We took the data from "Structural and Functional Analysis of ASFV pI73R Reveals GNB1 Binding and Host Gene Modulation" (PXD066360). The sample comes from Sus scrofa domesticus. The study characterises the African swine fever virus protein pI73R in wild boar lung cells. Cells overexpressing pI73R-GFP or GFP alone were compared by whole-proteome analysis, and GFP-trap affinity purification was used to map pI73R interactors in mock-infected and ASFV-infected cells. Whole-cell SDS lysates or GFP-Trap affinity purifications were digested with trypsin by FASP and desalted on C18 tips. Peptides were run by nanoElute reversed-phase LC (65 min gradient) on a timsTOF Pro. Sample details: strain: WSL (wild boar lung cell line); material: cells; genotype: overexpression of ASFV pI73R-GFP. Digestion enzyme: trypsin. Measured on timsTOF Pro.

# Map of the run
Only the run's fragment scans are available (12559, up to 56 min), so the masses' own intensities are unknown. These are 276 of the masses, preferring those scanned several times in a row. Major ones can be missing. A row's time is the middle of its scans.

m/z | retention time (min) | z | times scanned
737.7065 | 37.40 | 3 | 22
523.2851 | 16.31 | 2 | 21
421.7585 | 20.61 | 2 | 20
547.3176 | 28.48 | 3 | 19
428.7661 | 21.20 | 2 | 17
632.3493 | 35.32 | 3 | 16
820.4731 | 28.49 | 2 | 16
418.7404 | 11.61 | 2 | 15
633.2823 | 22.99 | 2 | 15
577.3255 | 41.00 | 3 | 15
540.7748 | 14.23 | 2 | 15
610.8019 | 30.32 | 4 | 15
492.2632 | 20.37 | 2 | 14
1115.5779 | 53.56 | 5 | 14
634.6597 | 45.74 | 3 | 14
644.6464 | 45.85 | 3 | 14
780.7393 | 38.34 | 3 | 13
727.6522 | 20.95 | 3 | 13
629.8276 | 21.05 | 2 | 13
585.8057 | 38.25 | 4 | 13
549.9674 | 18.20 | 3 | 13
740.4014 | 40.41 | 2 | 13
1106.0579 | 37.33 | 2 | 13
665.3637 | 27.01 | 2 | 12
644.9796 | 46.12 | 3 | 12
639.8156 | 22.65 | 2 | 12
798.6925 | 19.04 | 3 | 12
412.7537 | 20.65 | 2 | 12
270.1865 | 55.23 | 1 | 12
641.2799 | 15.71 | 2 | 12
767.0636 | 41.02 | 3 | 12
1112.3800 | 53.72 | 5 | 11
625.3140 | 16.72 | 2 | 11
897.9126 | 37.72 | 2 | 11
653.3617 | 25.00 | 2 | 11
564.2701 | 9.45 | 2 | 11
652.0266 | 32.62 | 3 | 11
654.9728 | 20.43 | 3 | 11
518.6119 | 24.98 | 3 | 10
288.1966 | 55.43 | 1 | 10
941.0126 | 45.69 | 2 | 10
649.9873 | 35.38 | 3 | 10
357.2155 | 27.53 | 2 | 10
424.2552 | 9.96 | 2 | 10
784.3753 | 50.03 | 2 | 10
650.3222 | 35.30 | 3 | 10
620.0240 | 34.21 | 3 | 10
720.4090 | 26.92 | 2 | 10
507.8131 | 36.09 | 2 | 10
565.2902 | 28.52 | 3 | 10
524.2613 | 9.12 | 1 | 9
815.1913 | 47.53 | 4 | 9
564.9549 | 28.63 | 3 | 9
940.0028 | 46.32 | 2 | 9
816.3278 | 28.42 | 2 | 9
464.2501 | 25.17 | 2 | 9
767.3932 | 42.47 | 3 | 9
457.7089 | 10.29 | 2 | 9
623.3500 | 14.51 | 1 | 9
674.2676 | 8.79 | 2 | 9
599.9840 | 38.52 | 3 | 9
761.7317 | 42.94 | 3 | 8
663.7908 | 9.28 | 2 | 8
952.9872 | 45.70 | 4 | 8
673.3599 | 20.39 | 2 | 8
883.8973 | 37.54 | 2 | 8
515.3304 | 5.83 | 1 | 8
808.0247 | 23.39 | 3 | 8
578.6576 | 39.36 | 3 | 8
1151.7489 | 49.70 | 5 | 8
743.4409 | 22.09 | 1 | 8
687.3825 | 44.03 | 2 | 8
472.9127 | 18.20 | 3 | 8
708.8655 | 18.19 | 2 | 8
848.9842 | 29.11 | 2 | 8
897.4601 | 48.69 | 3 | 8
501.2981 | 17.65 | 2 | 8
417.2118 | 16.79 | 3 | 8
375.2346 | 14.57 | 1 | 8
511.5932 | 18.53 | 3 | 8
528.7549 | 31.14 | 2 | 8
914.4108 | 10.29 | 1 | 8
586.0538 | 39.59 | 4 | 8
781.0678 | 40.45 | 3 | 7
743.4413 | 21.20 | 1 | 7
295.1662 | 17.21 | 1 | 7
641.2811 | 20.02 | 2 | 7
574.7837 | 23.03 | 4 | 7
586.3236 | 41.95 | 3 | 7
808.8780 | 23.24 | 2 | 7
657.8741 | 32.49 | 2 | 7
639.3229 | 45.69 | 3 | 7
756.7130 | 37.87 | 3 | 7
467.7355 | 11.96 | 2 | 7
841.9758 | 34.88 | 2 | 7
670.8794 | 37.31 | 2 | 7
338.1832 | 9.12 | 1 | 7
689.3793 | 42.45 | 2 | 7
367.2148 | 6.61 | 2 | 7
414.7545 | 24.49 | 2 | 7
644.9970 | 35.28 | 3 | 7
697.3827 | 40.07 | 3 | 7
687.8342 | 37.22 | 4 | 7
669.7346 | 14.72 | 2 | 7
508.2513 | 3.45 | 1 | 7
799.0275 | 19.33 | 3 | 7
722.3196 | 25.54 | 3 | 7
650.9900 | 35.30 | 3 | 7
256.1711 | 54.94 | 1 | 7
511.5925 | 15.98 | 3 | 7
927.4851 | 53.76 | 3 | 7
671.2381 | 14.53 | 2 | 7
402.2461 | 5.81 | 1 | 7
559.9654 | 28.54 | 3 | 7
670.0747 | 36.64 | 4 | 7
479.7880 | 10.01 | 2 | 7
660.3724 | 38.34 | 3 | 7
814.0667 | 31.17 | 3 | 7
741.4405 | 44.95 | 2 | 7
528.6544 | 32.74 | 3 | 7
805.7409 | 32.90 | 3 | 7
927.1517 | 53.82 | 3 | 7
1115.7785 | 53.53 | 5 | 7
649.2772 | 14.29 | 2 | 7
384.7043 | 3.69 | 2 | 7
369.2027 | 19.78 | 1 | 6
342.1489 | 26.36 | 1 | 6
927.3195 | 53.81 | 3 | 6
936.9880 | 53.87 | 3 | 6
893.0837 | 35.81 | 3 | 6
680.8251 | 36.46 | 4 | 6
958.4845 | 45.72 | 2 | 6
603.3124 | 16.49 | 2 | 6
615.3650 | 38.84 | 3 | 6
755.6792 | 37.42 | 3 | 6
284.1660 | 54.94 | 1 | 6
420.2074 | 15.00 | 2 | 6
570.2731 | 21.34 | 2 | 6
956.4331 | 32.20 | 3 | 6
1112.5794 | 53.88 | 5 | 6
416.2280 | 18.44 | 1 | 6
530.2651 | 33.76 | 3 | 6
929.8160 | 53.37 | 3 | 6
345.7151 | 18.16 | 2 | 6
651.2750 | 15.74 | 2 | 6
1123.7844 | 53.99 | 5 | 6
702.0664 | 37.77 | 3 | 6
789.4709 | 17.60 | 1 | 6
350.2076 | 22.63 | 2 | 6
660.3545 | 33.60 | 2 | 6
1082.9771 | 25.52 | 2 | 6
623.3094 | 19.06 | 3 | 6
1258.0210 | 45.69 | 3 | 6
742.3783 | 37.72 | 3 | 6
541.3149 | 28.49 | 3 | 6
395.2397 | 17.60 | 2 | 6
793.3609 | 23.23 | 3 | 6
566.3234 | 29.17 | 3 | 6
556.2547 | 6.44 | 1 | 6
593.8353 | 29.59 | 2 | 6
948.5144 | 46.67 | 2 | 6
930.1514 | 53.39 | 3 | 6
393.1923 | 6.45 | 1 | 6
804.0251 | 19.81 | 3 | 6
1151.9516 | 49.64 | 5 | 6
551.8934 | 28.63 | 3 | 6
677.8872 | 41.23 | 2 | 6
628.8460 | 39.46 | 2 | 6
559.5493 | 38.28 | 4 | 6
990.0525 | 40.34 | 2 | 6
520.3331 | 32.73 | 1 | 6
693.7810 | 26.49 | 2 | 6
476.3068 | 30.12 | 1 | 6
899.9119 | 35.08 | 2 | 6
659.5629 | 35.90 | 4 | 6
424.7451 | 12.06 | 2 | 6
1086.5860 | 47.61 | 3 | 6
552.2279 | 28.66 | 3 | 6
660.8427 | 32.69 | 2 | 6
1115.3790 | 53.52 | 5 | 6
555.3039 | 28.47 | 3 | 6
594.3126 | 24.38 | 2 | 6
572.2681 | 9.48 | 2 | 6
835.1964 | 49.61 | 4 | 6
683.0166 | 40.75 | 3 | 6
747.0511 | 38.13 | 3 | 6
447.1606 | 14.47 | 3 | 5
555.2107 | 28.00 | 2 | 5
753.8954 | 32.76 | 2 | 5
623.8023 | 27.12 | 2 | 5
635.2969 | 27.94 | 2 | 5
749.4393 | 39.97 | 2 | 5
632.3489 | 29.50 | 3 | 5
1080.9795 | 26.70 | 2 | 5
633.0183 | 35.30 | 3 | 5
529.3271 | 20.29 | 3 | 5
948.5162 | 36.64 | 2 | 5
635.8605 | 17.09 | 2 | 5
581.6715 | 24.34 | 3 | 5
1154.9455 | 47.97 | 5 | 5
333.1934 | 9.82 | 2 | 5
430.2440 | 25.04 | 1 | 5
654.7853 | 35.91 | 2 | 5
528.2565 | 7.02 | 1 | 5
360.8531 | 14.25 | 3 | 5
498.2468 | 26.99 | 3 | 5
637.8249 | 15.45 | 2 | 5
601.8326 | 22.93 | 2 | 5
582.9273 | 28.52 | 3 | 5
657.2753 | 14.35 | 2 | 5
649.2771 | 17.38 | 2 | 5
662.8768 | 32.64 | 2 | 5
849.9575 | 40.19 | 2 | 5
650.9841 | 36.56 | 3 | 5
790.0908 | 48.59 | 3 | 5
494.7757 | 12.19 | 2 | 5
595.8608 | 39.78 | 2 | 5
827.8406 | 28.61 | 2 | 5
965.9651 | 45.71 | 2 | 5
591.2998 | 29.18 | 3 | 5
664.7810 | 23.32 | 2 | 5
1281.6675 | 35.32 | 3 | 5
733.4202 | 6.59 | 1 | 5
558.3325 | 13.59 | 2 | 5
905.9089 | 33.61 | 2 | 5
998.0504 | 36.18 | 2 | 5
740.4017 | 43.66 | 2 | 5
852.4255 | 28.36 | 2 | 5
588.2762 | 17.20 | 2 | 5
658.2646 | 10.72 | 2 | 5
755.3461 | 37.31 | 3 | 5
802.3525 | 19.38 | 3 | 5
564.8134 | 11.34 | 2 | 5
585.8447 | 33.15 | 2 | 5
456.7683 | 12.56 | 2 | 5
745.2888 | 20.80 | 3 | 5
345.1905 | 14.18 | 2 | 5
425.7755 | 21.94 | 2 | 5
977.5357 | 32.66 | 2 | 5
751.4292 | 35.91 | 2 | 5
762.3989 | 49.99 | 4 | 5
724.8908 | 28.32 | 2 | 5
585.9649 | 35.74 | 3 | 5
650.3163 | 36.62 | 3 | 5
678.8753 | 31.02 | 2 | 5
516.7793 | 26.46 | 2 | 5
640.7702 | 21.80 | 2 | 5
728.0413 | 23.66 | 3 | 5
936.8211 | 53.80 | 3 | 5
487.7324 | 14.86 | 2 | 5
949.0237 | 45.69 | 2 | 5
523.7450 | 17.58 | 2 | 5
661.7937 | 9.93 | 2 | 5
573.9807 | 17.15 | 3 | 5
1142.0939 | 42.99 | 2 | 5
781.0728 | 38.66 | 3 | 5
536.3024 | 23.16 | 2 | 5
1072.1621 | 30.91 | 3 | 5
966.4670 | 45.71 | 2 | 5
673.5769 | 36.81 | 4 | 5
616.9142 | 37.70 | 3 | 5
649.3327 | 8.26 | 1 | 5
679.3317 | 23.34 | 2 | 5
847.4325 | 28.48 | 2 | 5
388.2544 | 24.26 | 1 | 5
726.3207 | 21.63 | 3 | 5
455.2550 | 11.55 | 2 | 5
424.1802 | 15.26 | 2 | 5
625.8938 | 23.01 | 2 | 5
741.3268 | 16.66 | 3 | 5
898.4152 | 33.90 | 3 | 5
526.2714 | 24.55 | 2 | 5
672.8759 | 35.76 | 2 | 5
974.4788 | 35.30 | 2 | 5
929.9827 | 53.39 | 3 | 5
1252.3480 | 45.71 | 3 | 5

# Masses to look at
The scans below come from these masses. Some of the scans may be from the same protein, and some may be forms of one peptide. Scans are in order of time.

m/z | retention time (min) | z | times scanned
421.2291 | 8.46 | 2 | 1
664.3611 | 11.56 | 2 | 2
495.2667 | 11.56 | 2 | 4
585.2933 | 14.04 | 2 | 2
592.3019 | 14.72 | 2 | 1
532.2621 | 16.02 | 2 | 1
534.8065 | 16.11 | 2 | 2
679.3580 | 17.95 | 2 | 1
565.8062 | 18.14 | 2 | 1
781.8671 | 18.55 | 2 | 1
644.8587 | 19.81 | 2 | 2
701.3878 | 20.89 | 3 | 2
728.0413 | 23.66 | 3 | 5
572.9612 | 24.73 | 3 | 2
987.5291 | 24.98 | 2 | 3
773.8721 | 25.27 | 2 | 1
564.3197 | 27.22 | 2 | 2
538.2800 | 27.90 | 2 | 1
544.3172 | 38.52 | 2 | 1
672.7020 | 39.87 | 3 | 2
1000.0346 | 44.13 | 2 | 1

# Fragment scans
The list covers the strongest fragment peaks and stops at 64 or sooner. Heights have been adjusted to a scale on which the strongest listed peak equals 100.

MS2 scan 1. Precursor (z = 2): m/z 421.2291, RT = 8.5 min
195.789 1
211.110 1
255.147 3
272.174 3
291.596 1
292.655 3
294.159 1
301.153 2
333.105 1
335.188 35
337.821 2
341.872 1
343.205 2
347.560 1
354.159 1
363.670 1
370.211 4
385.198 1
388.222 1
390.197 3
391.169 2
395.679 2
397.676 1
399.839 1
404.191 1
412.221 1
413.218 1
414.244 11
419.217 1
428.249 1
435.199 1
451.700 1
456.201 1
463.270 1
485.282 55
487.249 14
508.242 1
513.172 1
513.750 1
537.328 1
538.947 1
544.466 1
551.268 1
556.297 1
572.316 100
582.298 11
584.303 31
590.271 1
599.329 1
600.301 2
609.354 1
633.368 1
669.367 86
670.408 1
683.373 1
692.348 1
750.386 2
Possible identities:
1) TAPSAAAPR 99%
From: H1.10 linker histone (H1-10, A0A4X1TWR8)
Fragment annotation:
255.147  y2-NH3
272.174  y2
301.153  internal-SAAA
335.188  y7^2
343.205  y3
412.221  prec-H2O^2
414.244  y4
485.282  y5
572.316  y6
669.367  y7

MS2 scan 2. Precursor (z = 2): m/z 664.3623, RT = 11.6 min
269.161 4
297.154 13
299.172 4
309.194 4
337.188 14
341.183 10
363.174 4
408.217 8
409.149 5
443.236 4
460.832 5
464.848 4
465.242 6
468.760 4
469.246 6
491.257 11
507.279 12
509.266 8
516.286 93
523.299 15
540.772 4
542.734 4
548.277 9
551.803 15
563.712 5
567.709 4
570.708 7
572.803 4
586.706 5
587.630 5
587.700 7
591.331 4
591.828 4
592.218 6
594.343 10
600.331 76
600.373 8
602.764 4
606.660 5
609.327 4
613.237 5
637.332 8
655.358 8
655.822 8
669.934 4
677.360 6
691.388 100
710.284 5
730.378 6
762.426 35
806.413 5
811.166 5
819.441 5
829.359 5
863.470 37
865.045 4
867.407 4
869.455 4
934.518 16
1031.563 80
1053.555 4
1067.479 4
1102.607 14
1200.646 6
Possible identities:
1) GAPAPATAPAPAAHK 99%
From: H1.10 linker histone (H1-10, A0A4X1TWR8)
Fragment annotation:
269.161  a4
297.154  b4
337.188  internal-APAP
341.183  internal-APAT
465.242  b6
507.279  y11-H2O^2
516.286  y11^2
523.299  y5
548.277  b7-H2O
551.803  y12^2
591.331  y13-H2O^2
591.828  y13-H2O^2 M+1
594.343  y6
600.331  y13^2
637.332  b8
655.358  prec-H2O^2
691.388  y7
762.426  y8
863.470  y9
934.518  y10
1031.563  y11
1102.607  y12

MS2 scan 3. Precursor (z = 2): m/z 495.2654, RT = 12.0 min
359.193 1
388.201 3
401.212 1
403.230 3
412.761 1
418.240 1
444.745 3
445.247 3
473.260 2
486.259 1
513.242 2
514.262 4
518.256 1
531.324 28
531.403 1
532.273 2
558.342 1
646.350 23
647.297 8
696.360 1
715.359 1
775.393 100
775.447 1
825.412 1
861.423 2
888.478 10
Possible identities:
1) TIEDLRDK 99%
From: Keratin, type I cytoskeletal 19 (A0A480NN13) (or a close relative)
Fragment annotation:
388.201  y6^2
401.212  y3-NH3
418.240  y3
444.745  y7^2
445.247  y7^2 M+1
486.259  prec-H2O^2
514.262  internal-EDLR
531.324  y4
646.350  y5
775.393  y6
825.412  b7-H2O
888.478  y7

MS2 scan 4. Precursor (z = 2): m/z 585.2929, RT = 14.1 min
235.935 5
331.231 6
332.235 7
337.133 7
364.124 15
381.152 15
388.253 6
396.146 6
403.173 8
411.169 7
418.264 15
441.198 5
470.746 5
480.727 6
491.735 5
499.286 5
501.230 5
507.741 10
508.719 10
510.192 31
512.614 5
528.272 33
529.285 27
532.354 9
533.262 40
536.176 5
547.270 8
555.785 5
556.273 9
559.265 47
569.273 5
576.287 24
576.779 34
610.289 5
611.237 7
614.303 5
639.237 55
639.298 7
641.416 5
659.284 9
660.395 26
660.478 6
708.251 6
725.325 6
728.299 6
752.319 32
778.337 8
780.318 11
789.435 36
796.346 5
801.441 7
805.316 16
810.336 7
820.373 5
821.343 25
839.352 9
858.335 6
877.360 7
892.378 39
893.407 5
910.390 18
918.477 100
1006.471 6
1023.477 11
Possible identities:
1) NHEEEISALK 99%
From: Keratin, type I cytoskeletal 19 (A0A480NN13) (or a close relative)
Fragment annotation:
331.231  y3
364.124  b3-NH3
381.152  b3
418.264  y4
510.192  b4
528.272  y9^2
576.287  prec-H2O^2
576.779  prec-NH3^2
639.237  b5
660.395  y6
752.319  b6
789.435  y7
821.343  b7-H2O
839.352  b7
892.378  b8-H2O
910.390  b8
918.477  y8
1023.477  b9

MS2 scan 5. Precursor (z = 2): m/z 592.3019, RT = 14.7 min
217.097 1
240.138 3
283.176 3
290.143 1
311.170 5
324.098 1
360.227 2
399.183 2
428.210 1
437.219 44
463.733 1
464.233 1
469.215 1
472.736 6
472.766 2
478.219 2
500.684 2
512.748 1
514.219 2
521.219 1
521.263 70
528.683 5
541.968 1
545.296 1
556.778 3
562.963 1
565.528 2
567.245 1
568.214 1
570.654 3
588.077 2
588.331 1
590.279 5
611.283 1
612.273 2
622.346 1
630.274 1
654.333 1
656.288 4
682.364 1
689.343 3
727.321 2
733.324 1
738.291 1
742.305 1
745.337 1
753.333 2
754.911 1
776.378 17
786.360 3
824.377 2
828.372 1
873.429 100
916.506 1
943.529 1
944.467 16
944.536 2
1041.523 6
Possible identities:
1) AAPAPSVDDAAAK 99%
From: Ribosomal L1 domain-containing protein 1 (RSL1D1, A0A0B8RSA8)
Fragment annotation:
240.138  b3
283.176  a4
311.170  b4
360.227  y4
428.210  y9-H2O^2
437.219  y9^2
463.733  y10-H2O^2
472.736  y10^2
512.748  y11-NH3^2
521.263  y11^2
556.778  y12^2
590.279  y6
689.343  y7
776.378  y8
824.377  b9
873.429  y9
944.467  y10
1041.523  y11

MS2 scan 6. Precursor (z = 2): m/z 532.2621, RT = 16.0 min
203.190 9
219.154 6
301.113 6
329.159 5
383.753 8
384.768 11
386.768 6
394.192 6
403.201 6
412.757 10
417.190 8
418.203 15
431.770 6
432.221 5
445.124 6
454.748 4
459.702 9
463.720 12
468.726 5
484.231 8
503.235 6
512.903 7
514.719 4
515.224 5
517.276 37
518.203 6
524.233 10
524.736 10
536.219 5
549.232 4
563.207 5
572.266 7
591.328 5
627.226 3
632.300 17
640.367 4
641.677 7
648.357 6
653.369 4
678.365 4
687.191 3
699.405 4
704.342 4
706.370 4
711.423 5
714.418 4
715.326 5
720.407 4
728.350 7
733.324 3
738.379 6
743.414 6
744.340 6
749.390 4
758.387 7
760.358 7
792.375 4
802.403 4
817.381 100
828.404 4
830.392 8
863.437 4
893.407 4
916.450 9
Possible identities:
1) FVGQDVGGER 99%
From: CTP synthase (CTPS1, A0A4X1W5M1)
Fragment annotation:
301.113  internal-GQD
418.203  y4
432.221  b4
517.276  y5
632.300  y6
760.358  b8
817.381  y8
916.450  y9

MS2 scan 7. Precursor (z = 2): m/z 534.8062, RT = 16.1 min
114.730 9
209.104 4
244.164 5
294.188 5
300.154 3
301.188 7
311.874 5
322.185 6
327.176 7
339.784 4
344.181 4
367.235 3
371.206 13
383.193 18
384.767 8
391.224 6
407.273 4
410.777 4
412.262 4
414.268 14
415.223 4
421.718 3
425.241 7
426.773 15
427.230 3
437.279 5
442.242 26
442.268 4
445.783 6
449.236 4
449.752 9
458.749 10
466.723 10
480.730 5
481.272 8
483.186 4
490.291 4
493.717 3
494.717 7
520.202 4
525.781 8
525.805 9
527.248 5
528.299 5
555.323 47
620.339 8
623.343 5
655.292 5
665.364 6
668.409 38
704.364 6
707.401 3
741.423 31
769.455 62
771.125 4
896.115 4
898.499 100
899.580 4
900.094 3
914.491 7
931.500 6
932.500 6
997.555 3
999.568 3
Possible identities:
1) AVETLLAHSK 99%
From: Ribosomal L1 domain-containing protein 1 (RSL1D1, A0A0B8RSA8)
Fragment annotation:
209.104  internal-AH
300.154  b3
322.185  internal-LAH
344.181  internal-ETL
371.206  y3
383.193  b4-H2O
442.242  y4
449.752  y8^2
525.805  prec-H2O^2
555.323  y5
668.409  y6
769.455  y7
898.499  y8
997.555  y9

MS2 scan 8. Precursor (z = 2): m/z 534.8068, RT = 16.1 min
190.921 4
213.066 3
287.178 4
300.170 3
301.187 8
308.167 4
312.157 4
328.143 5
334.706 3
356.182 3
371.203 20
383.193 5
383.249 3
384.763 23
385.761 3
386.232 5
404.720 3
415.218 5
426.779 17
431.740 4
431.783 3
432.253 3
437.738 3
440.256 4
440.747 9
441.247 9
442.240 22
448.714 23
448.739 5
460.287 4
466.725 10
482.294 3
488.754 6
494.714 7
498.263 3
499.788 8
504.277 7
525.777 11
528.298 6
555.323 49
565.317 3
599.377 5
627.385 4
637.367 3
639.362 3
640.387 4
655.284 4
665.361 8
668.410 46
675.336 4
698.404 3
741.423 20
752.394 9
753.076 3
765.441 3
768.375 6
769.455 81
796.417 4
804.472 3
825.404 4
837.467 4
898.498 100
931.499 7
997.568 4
The same precursor as scan 7 and at about the same time. Shared peaks include that scan's y3, y4, y5, y6, y7, y8 and y9.
Possible identities:
1) AVETLLAHSK 99%
From: Ribosomal L1 domain-containing protein 1 (RSL1D1, A0A0B8RSA8)
Fragment annotation:
334.706  y6^2
371.203  y3
383.193  b4-H2O
440.747  y8-H2O^2
441.247  y8-H2O^2 M+1
442.240  y4
555.323  y5
668.410  y6
698.404  b7
769.455  y7
898.498  y8
997.568  y9

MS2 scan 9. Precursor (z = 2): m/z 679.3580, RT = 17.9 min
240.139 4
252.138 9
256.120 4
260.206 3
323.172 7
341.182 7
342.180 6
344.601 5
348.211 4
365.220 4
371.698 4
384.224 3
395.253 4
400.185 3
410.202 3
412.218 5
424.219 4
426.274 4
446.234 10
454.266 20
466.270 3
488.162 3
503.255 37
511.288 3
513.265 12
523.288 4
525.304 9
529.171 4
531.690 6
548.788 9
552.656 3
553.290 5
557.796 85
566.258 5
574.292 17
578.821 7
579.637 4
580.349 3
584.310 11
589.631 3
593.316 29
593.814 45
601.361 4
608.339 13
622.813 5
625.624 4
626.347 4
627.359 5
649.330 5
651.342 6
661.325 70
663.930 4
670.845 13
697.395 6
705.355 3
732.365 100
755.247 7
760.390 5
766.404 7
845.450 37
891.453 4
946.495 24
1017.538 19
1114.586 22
Possible identities:
1) ATAPATLASAGPSSR 99%
From: Microtubule-associated protein (A0A480TI18)
Fragment annotation:
323.172  b4-H2O
341.182  b4
384.224  a5
412.218  b5
446.234  y4
454.266  internal-PATLA
503.255  y5
513.265  b6
548.788  y12-H2O^2
557.796  y12^2
574.292  y6
584.310  y13-H2O^2
593.316  y13^2
608.339  b7-H2O
626.347  b7
661.325  y7
670.845  prec-NH3^2
697.395  b8
732.365  y8
766.404  b9-H2O
845.450  y9
946.495  y10
1017.538  y11
1114.586  y12

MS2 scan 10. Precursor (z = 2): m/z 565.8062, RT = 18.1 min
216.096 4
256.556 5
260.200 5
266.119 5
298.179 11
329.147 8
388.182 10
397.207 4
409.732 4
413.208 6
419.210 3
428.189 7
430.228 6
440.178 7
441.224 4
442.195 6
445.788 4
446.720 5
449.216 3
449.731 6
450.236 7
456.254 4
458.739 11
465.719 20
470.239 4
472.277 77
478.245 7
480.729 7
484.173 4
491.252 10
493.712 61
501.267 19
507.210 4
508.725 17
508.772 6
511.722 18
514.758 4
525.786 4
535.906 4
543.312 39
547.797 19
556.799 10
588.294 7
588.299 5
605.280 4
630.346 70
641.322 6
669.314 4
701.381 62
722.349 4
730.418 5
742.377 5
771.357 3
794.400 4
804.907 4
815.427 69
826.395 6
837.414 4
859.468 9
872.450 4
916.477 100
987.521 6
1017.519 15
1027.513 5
Possible identities:
1) LTTNASAPDLK 99%
From: Microtubule-associated protein (A0A480TI18)
Fragment annotation:
216.096  internal-TN
260.200  y2
298.179  b3-H2O
388.182  internal-TTNA
397.207  internal-APDL
413.208  b4-NH3
430.228  b4
449.731  y9-H2O^2
458.739  y9^2
472.277  y4
501.267  b5
543.312  y5
556.799  prec-H2O^2
588.299  b6
630.346  y6
641.322  b7-H2O
701.381  y7
815.427  y8
916.477  y9
1017.519  y10

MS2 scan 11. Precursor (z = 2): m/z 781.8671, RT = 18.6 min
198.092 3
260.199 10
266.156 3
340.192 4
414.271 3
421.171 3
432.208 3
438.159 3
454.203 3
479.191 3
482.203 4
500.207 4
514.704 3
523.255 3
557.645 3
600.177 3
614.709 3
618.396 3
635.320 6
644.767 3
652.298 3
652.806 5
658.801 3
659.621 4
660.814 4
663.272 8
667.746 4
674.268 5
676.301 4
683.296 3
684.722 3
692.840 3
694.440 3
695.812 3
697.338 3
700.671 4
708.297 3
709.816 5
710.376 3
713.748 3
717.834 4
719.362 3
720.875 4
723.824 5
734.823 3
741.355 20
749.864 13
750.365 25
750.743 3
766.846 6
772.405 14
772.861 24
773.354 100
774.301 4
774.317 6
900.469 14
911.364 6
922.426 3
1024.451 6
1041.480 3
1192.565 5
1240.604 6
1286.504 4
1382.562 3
Possible identities:
1) QNQEYQHLM[Oxidation]DIK 99%
From: Keratin, type I cytoskeletal 19 (A0A480NN13) (or a close relative)
Fragment annotation:
260.199  y2
421.171  internal-QEY
482.203  b4-H2O
500.207  b4
523.255  y8-H2O^2
652.298  y10-NH3^2
660.814  y10^2
663.272  b5
717.834  y11^2
749.864  prec-CH4SO^2
772.405  y6
772.861  prec-H2O^2
773.354  prec-NH3^2
774.301  b6-NH3
900.469  y7
911.364  b7-NH3
1024.451  b8-NH3
1041.480  b8
1192.565  y9
1286.504  b10-NH3

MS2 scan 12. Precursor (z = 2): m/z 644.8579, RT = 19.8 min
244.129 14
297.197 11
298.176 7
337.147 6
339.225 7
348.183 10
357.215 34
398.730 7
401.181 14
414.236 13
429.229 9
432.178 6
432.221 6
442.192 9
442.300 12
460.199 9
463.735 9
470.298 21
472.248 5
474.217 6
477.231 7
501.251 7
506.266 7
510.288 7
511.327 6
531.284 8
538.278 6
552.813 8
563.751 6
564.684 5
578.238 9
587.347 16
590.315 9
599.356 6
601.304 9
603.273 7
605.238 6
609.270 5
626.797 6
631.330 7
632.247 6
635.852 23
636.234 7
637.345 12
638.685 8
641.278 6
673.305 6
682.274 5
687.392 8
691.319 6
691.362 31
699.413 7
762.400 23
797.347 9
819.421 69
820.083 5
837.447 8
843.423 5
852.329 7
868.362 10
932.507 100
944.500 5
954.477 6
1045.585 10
Possible identities:
1) DKILGATIENSK 99%
From: Keratin, type I cytoskeletal 19 (A0A480NN13) (or a close relative)
Fragment annotation:
244.129  b2
357.215  b3
442.300  a4
460.199  y4-NH3
470.298  b4
477.231  y4
510.288  b5-NH3
587.347  y11^2
590.315  y5
635.852  prec-H2O^2
691.362  y6
762.400  y7
819.421  y8
932.507  y9
1045.585  y10

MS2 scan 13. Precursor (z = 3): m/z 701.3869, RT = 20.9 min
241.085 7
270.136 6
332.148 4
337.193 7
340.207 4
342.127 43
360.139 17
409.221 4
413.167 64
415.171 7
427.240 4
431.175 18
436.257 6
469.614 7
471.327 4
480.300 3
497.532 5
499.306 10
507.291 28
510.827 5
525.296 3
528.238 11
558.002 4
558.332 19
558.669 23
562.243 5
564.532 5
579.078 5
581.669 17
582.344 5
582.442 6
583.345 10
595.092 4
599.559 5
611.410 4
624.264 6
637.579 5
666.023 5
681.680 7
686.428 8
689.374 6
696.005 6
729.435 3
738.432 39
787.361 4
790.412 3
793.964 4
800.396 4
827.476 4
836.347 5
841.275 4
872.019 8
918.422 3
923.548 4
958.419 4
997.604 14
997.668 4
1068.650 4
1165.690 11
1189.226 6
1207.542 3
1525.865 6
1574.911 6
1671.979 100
Possible identities:
1) [Acetyl]-SETAPVAPAAPAPAEKTPVKK 90%
From: a variant or close relative of Histone H2B (A0A8W4FCQ5)
Fragment annotation:
241.085  b2-H2O
332.148  a3
342.127  b3-H2O
360.139  b3
413.167  b4-H2O
431.175  b4
436.257  internal-PVAPA
471.327  y4
499.306  y9^2
507.291  internal-PVAPAA
528.238  b5
583.345  y11^2
729.435  y15-H2O^2
738.432  y15^2
827.476  y17-H2O^2
872.019  y18^2
997.604  y9
1068.650  y10
1165.690  y11
1574.911  y16
1671.979  y17

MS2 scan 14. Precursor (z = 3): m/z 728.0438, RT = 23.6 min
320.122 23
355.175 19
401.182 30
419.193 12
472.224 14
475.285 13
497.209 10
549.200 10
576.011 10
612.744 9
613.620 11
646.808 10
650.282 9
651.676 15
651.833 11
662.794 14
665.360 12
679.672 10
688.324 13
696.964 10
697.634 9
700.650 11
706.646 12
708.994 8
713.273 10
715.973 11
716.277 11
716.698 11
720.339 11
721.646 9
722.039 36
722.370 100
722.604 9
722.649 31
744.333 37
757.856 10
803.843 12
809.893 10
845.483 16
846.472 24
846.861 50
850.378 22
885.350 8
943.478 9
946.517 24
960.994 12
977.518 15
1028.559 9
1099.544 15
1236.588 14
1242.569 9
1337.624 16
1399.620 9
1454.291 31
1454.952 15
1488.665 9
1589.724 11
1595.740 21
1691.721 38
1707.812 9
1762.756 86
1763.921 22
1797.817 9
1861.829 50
Possible identities:
1) TEELNREVAGHTEQLQISK 60%
2) something unlisted 40%
From: Keratin, type I cytoskeletal 19 (A0A480NN13) (or a close relative), if the peptide is right
Fragment annotation:
475.285  y4
722.039  prec-H2O^3
722.370  prec-NH3^3
845.483  y7
946.517  y8
1099.544  b10
1236.588  b11
1337.624  b12
1707.812  b15

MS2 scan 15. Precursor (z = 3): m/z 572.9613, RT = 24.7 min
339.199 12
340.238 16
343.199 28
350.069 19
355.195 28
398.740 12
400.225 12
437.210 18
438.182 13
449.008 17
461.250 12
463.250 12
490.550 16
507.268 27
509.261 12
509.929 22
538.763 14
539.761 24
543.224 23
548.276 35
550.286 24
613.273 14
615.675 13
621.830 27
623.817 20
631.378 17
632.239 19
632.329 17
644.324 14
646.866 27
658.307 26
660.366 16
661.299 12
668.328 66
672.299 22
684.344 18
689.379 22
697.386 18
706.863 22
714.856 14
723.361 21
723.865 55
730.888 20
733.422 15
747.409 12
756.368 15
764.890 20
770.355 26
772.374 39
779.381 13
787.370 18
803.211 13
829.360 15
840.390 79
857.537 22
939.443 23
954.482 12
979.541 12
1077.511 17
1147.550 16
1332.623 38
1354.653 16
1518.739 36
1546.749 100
Possible identities:
1) GITINAAHVEYSTANR 99%
From: Elongation factor Tu (A0A4X1UAP2)
Fragment annotation:
437.210  internal-AHVE
461.250  y4
538.763  y9^2
548.276  y5
658.307  y12-NH3^2
714.856  b14^2
723.361  y13^2
764.890  y14-H2O^2
840.390  y7
939.443  y8
1147.550  y10
1332.623  y12
1546.749  y14

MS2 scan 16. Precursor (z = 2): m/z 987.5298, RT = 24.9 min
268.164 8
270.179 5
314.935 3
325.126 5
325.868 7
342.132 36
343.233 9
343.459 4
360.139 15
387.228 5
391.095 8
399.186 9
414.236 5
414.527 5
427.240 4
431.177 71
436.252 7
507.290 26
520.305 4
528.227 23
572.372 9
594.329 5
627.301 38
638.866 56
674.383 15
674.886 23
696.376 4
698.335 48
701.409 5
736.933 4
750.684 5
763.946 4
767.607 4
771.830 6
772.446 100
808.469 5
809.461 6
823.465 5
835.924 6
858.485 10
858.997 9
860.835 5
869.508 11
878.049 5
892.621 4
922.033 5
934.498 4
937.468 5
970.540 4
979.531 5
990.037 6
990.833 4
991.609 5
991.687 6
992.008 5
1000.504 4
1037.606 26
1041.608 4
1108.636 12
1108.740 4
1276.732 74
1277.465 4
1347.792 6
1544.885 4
Against scan 13, this peptide measures about 128.09 Da lighter. Shared peaks include that scan's b3, b4 and b5. Moved by the same mass, divided by the ion's charge: that scan's y4 to 343.233 (y3 here), y9 to 869.508 (y8 here), y11 to 1037.606 (y10 here), y15^2 to 674.383 (y14^2 here).
Possible identities:
1) [Acetyl]-SETAPVAPAAPAPAEKTPVK 99%
From: a variant or close relative of Histone H2B (A0A8W4FCQ5)
Fragment annotation:
268.164  internal-APV
342.132  b3-H2O
343.233  y3
360.139  b3
399.186  internal-ETAP
431.177  b4
436.252  internal-PVAPA
507.290  internal-PVAPAA
528.227  b5
572.372  y5
627.301  b6
638.866  y13^2
674.383  y14^2
674.886  y14^2 M+1
698.335  b7
701.409  y6
772.446  y7
858.485  y18^2
869.508  y8
937.468  b10
1037.606  y10
1108.636  y11
1276.732  y13

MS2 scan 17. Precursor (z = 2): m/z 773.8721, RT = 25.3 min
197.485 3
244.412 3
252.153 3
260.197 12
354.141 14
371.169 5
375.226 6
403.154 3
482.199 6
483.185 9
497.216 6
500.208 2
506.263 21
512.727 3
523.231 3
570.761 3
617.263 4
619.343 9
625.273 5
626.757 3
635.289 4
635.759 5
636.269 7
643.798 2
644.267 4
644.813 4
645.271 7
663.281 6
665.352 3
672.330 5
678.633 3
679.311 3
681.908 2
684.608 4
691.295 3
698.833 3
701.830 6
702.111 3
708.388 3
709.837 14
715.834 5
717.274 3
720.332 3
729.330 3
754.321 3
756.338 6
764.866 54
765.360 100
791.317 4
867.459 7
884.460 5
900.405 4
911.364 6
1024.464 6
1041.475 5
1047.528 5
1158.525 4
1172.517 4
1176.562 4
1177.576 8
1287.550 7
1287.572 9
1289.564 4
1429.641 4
Compared with scan 11, the neutral mass is about 15.99 Da lighter. The peaks in common include scan 11's b4, b5, b8 and y2. Shifted by that mass, divided by the ion's charge: scan 11's y7 to 884.460, y9 to 1176.562, y11^2 to 709.837.
Possible identities:
1) QNQEYQHLMDIK 99%
From: Keratin, type I cytoskeletal 19 (A0A480NN13) (or a close relative)
Fragment annotation:
260.197  y2
354.141  b3-NH3
371.169  b3
375.226  y3
482.199  b4-H2O
483.185  b4-NH3
497.216  internal-HLMD
500.208  b4
506.263  y4
512.727  b8-NH3^2
619.343  y5
635.759  b10-NH3^2
644.267  b10^2
645.271  b5-H2O
663.281  b5
709.837  y11^2
764.866  prec-H2O^2
765.360  prec-NH3^2
791.317  b6
884.460  y7
911.364  b7-NH3
1024.464  b8-NH3
1041.475  b8
1047.528  y8
1172.517  b9
1176.562  y9
1287.550  b10

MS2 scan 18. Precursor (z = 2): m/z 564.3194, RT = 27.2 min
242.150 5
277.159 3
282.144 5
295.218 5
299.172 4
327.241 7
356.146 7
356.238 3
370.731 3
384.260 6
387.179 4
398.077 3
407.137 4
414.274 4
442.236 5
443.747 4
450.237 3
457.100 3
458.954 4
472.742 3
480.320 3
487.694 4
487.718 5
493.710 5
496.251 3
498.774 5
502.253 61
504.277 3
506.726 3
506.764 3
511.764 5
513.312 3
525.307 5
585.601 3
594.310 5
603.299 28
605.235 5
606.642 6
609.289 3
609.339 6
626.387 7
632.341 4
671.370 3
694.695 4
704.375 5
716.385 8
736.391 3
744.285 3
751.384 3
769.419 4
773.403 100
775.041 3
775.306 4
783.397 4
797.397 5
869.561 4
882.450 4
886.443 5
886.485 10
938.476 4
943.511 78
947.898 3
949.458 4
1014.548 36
Possible identities:
1) IAGLGLTPEEK 99%
From: Apoptosis-inducing factor 1, mitochondrial (AIFM1, A0A0B8RTX7)
Fragment annotation:
242.150  b3
299.172  internal-AGLG
356.146  internal-PEE
443.747  y8^2
498.774  y10-H2O^2
502.253  y4
603.299  y5
626.387  b7
716.385  y6
773.403  y7
886.485  y8
943.511  y9
1014.548  y10

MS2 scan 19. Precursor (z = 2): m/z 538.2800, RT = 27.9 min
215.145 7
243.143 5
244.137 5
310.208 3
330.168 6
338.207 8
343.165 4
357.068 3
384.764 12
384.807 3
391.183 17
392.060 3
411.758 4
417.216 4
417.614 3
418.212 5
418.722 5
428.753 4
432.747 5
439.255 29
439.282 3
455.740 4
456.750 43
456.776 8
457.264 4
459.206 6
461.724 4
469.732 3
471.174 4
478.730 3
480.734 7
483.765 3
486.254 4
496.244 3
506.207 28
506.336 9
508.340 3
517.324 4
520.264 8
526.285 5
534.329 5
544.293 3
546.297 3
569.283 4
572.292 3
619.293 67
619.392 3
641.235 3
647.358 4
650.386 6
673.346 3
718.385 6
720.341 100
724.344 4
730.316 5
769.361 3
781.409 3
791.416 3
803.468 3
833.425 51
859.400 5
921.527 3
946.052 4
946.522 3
Possible identities: no peptide assigned

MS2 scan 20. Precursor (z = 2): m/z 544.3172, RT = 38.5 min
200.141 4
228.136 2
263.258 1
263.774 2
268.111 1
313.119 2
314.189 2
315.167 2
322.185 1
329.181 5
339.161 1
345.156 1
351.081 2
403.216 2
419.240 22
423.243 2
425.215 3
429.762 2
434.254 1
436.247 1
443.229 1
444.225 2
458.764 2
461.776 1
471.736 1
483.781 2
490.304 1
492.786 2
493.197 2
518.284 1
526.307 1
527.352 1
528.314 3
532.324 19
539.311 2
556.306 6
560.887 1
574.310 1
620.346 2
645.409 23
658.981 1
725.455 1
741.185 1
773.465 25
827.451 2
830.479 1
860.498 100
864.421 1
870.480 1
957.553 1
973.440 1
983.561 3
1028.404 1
Possible identities:
1) NISQIIPFR 99%
From: Ribosomal L1 domain-containing protein 1 (RSL1D1, A0A0B8RSA8)
Fragment annotation:
200.141  a2
228.136  b2
315.167  b3
322.185  y2
329.181  internal-ISQ
419.240  y3
425.215  b4-H2O
443.229  b4
528.314  a5
532.324  y4
556.306  b5
645.409  y5
773.465  y6
860.498  y7

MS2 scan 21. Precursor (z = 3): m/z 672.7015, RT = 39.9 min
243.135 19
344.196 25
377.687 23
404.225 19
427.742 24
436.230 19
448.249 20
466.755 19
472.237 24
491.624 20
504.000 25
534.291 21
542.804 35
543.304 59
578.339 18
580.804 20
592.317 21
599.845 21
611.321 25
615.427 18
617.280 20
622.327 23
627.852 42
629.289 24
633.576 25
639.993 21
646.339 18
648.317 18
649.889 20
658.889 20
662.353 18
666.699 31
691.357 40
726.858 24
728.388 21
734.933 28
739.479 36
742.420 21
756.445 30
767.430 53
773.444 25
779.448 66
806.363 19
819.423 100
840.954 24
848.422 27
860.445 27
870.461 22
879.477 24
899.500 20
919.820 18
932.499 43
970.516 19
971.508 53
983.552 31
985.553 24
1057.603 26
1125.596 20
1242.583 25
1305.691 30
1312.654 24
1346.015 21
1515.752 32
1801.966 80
Compared with scan 12, the neutral mass is about 727.38 Da heavier. The peaks in common include scan 12's y6, y8 and y9. Shifted by that mass: scan 12's b2 to 971.508 (b8 here).
Possible identities:
1) TIEDLRDKILGATIENSK 90%
From: Keratin, type I cytoskeletal 19 (A0A480NN13) (or a close relative)
Fragment annotation:
466.755  y9^2
534.291  b9-NH3^2
542.804  b9^2
578.339  y11-H2O^2
627.852  b11^2
666.699  prec-H2O^3
691.357  y6
728.388  b6
779.448  y14^2
819.423  y8
932.499  y9
971.508  b8
1801.966  y16

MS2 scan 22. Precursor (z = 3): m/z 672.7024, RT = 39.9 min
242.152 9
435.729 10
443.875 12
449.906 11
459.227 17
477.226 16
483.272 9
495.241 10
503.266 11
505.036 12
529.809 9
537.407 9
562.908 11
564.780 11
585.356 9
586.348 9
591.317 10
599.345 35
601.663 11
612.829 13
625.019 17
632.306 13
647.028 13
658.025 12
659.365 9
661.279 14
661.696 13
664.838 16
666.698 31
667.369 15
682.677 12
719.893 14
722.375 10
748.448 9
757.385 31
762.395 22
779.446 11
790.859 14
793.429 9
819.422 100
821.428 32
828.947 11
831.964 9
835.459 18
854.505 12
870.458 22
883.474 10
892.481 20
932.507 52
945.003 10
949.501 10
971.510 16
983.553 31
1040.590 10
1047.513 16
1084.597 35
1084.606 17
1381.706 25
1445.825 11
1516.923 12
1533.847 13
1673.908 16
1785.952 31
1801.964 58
The same precursor as scan 21 and at about the same time. Recurring here: scan 21's b8, y8, y9, y14^2 and y16.
Possible identities:
1) TIEDLRDKILGATIENSK 90%
From: Keratin, type I cytoskeletal 19 (A0A480NN13) (or a close relative)
Fragment annotation:
459.227  y4-H2O
477.226  y4
599.345  b10^2
666.698  prec-H2O^3
762.395  y7
779.446  y14^2
819.422  y8
883.474  b16-NH3^2
892.481  y16-H2O^2
932.507  y9
949.501  y17-NH3^2
971.510  b8
1084.597  b9
1801.964  y16

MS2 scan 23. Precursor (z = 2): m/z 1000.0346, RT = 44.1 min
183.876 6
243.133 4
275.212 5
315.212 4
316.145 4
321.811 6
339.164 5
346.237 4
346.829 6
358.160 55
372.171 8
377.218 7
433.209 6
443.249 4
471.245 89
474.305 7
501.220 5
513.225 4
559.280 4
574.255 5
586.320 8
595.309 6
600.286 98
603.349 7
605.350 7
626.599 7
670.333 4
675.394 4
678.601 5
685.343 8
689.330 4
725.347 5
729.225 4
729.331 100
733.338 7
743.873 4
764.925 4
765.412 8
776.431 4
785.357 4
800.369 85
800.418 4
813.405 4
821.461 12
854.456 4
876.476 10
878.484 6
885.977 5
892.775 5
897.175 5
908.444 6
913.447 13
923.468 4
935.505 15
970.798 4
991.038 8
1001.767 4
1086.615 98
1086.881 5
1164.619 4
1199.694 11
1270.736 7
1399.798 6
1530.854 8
Possible identities:
1) [Acetyl]-SVELEEALPLTTAEGAAKK 99%
From: H1.10 linker histone (H1-10, A0A4X1TWR8)
Fragment annotation:
243.133  internal-EL
275.212  y2
358.160  b3
443.249  a4
471.245  b4
474.305  y5
501.220  internal-ELEE
586.320  y6-NH3
600.286  b5
603.349  y6
729.331  b6
764.925  y15^2
800.369  b7
821.461  y16^2
876.476  y9
885.977  y17^2
913.447  b8
935.505  y18^2
991.038  prec-H2O^2
1086.615  y11
1199.694  y12
1270.736  y13
1399.798  y14

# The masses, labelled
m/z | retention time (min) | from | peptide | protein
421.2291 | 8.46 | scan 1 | TAPSAAAPR | H1-10
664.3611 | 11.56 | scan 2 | GAPAPATAPAPAAHK | H1-10
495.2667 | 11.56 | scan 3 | TIEDLRDK | Keratin, type I cytoskeletal 19 (A0A480NN13) (or a close relative)
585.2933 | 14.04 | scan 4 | NHEEEISALK | Keratin, type I cytoskeletal 19 (A0A480NN13) (or a close relative)
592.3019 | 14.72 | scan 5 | AAPAPSVDDAAAK | RSL1D1
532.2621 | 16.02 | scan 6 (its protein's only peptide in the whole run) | FVGQDVGGER | CTPS1 (rests on one peptide)
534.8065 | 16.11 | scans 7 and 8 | AVETLLAHSK | RSL1D1
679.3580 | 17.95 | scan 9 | ATAPATLASAGPSSR | Microtubule-associated protein (A0A480TI18)
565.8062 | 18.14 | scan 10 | LTTNASAPDLK | Microtubule-associated protein (A0A480TI18)
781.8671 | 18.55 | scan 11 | QNQEYQHLM[Oxidation]DIK | Keratin, type I cytoskeletal 19 (A0A480NN13) (or a close relative)
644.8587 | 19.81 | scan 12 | DKILGATIENSK | Keratin, type I cytoskeletal 19 (A0A480NN13) (or a close relative)
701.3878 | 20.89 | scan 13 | [Acetyl]-SETAPVAPAAPAPAEKTPVKK | a variant or close relative of Histone H2B (A0A8W4FCQ5)
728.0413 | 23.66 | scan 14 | TEELNREVAGHTEQLQISK (uncertain) | Keratin, type I cytoskeletal 19 (A0A480NN13) (or a close relative), if the peptide is right
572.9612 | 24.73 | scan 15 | GITINAAHVEYSTANR | Elongation factor Tu (A0A4X1UAP2)
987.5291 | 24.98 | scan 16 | [Acetyl]-SETAPVAPAAPAPAEKTPVK | a variant or close relative of Histone H2B (A0A8W4FCQ5)
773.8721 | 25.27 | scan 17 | QNQEYQHLMDIK | Keratin, type I cytoskeletal 19 (A0A480NN13) (or a close relative)
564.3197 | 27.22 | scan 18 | IAGLGLTPEEK | AIFM1
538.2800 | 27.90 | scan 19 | not assigned | -
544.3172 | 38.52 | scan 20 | NISQIIPFR | RSL1D1
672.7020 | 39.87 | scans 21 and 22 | TIEDLRDKILGATIENSK | Keratin, type I cytoskeletal 19 (A0A480NN13) (or a close relative)
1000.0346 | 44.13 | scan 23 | [Acetyl]-SVELEEALPLTTAEGAAKK | H1-10

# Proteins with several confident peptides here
- Scans 1, 2 and 23: 3 peptides of H1.10 linker histone (H1-10, A0A4X1TWR8). These scans cover residues 2-20, 129-143 and 147-155 of its 214 residues.
- Scans 3, 4, 11, 12, 17, 21 and 22: 5 peptides of Keratin, type I cytoskeletal 19 (A0A480NN13). These scans cover residues 141-158, 225-234 and 367-378 of its 408 residues. Scan 14 may belong here too.
- Scans 5, 7, 8 and 20: 3 peptides of Ribosomal L1 domain-containing protein 1 (RSL1D1, A0A0B8RSA8). These scans cover residues 38-47, 124-132 and 315-327 of its 493 residues.
- Scans 9 and 10: 2 peptides of Microtubule-associated protein (A0A480TI18). These scans cover residues 1895-1909 and 2008-2018 of its 2298 residues.
- Scans 13 and 16: 2 peptides of Histone H2B (A0A8W4FCQ5) or of its close relatives.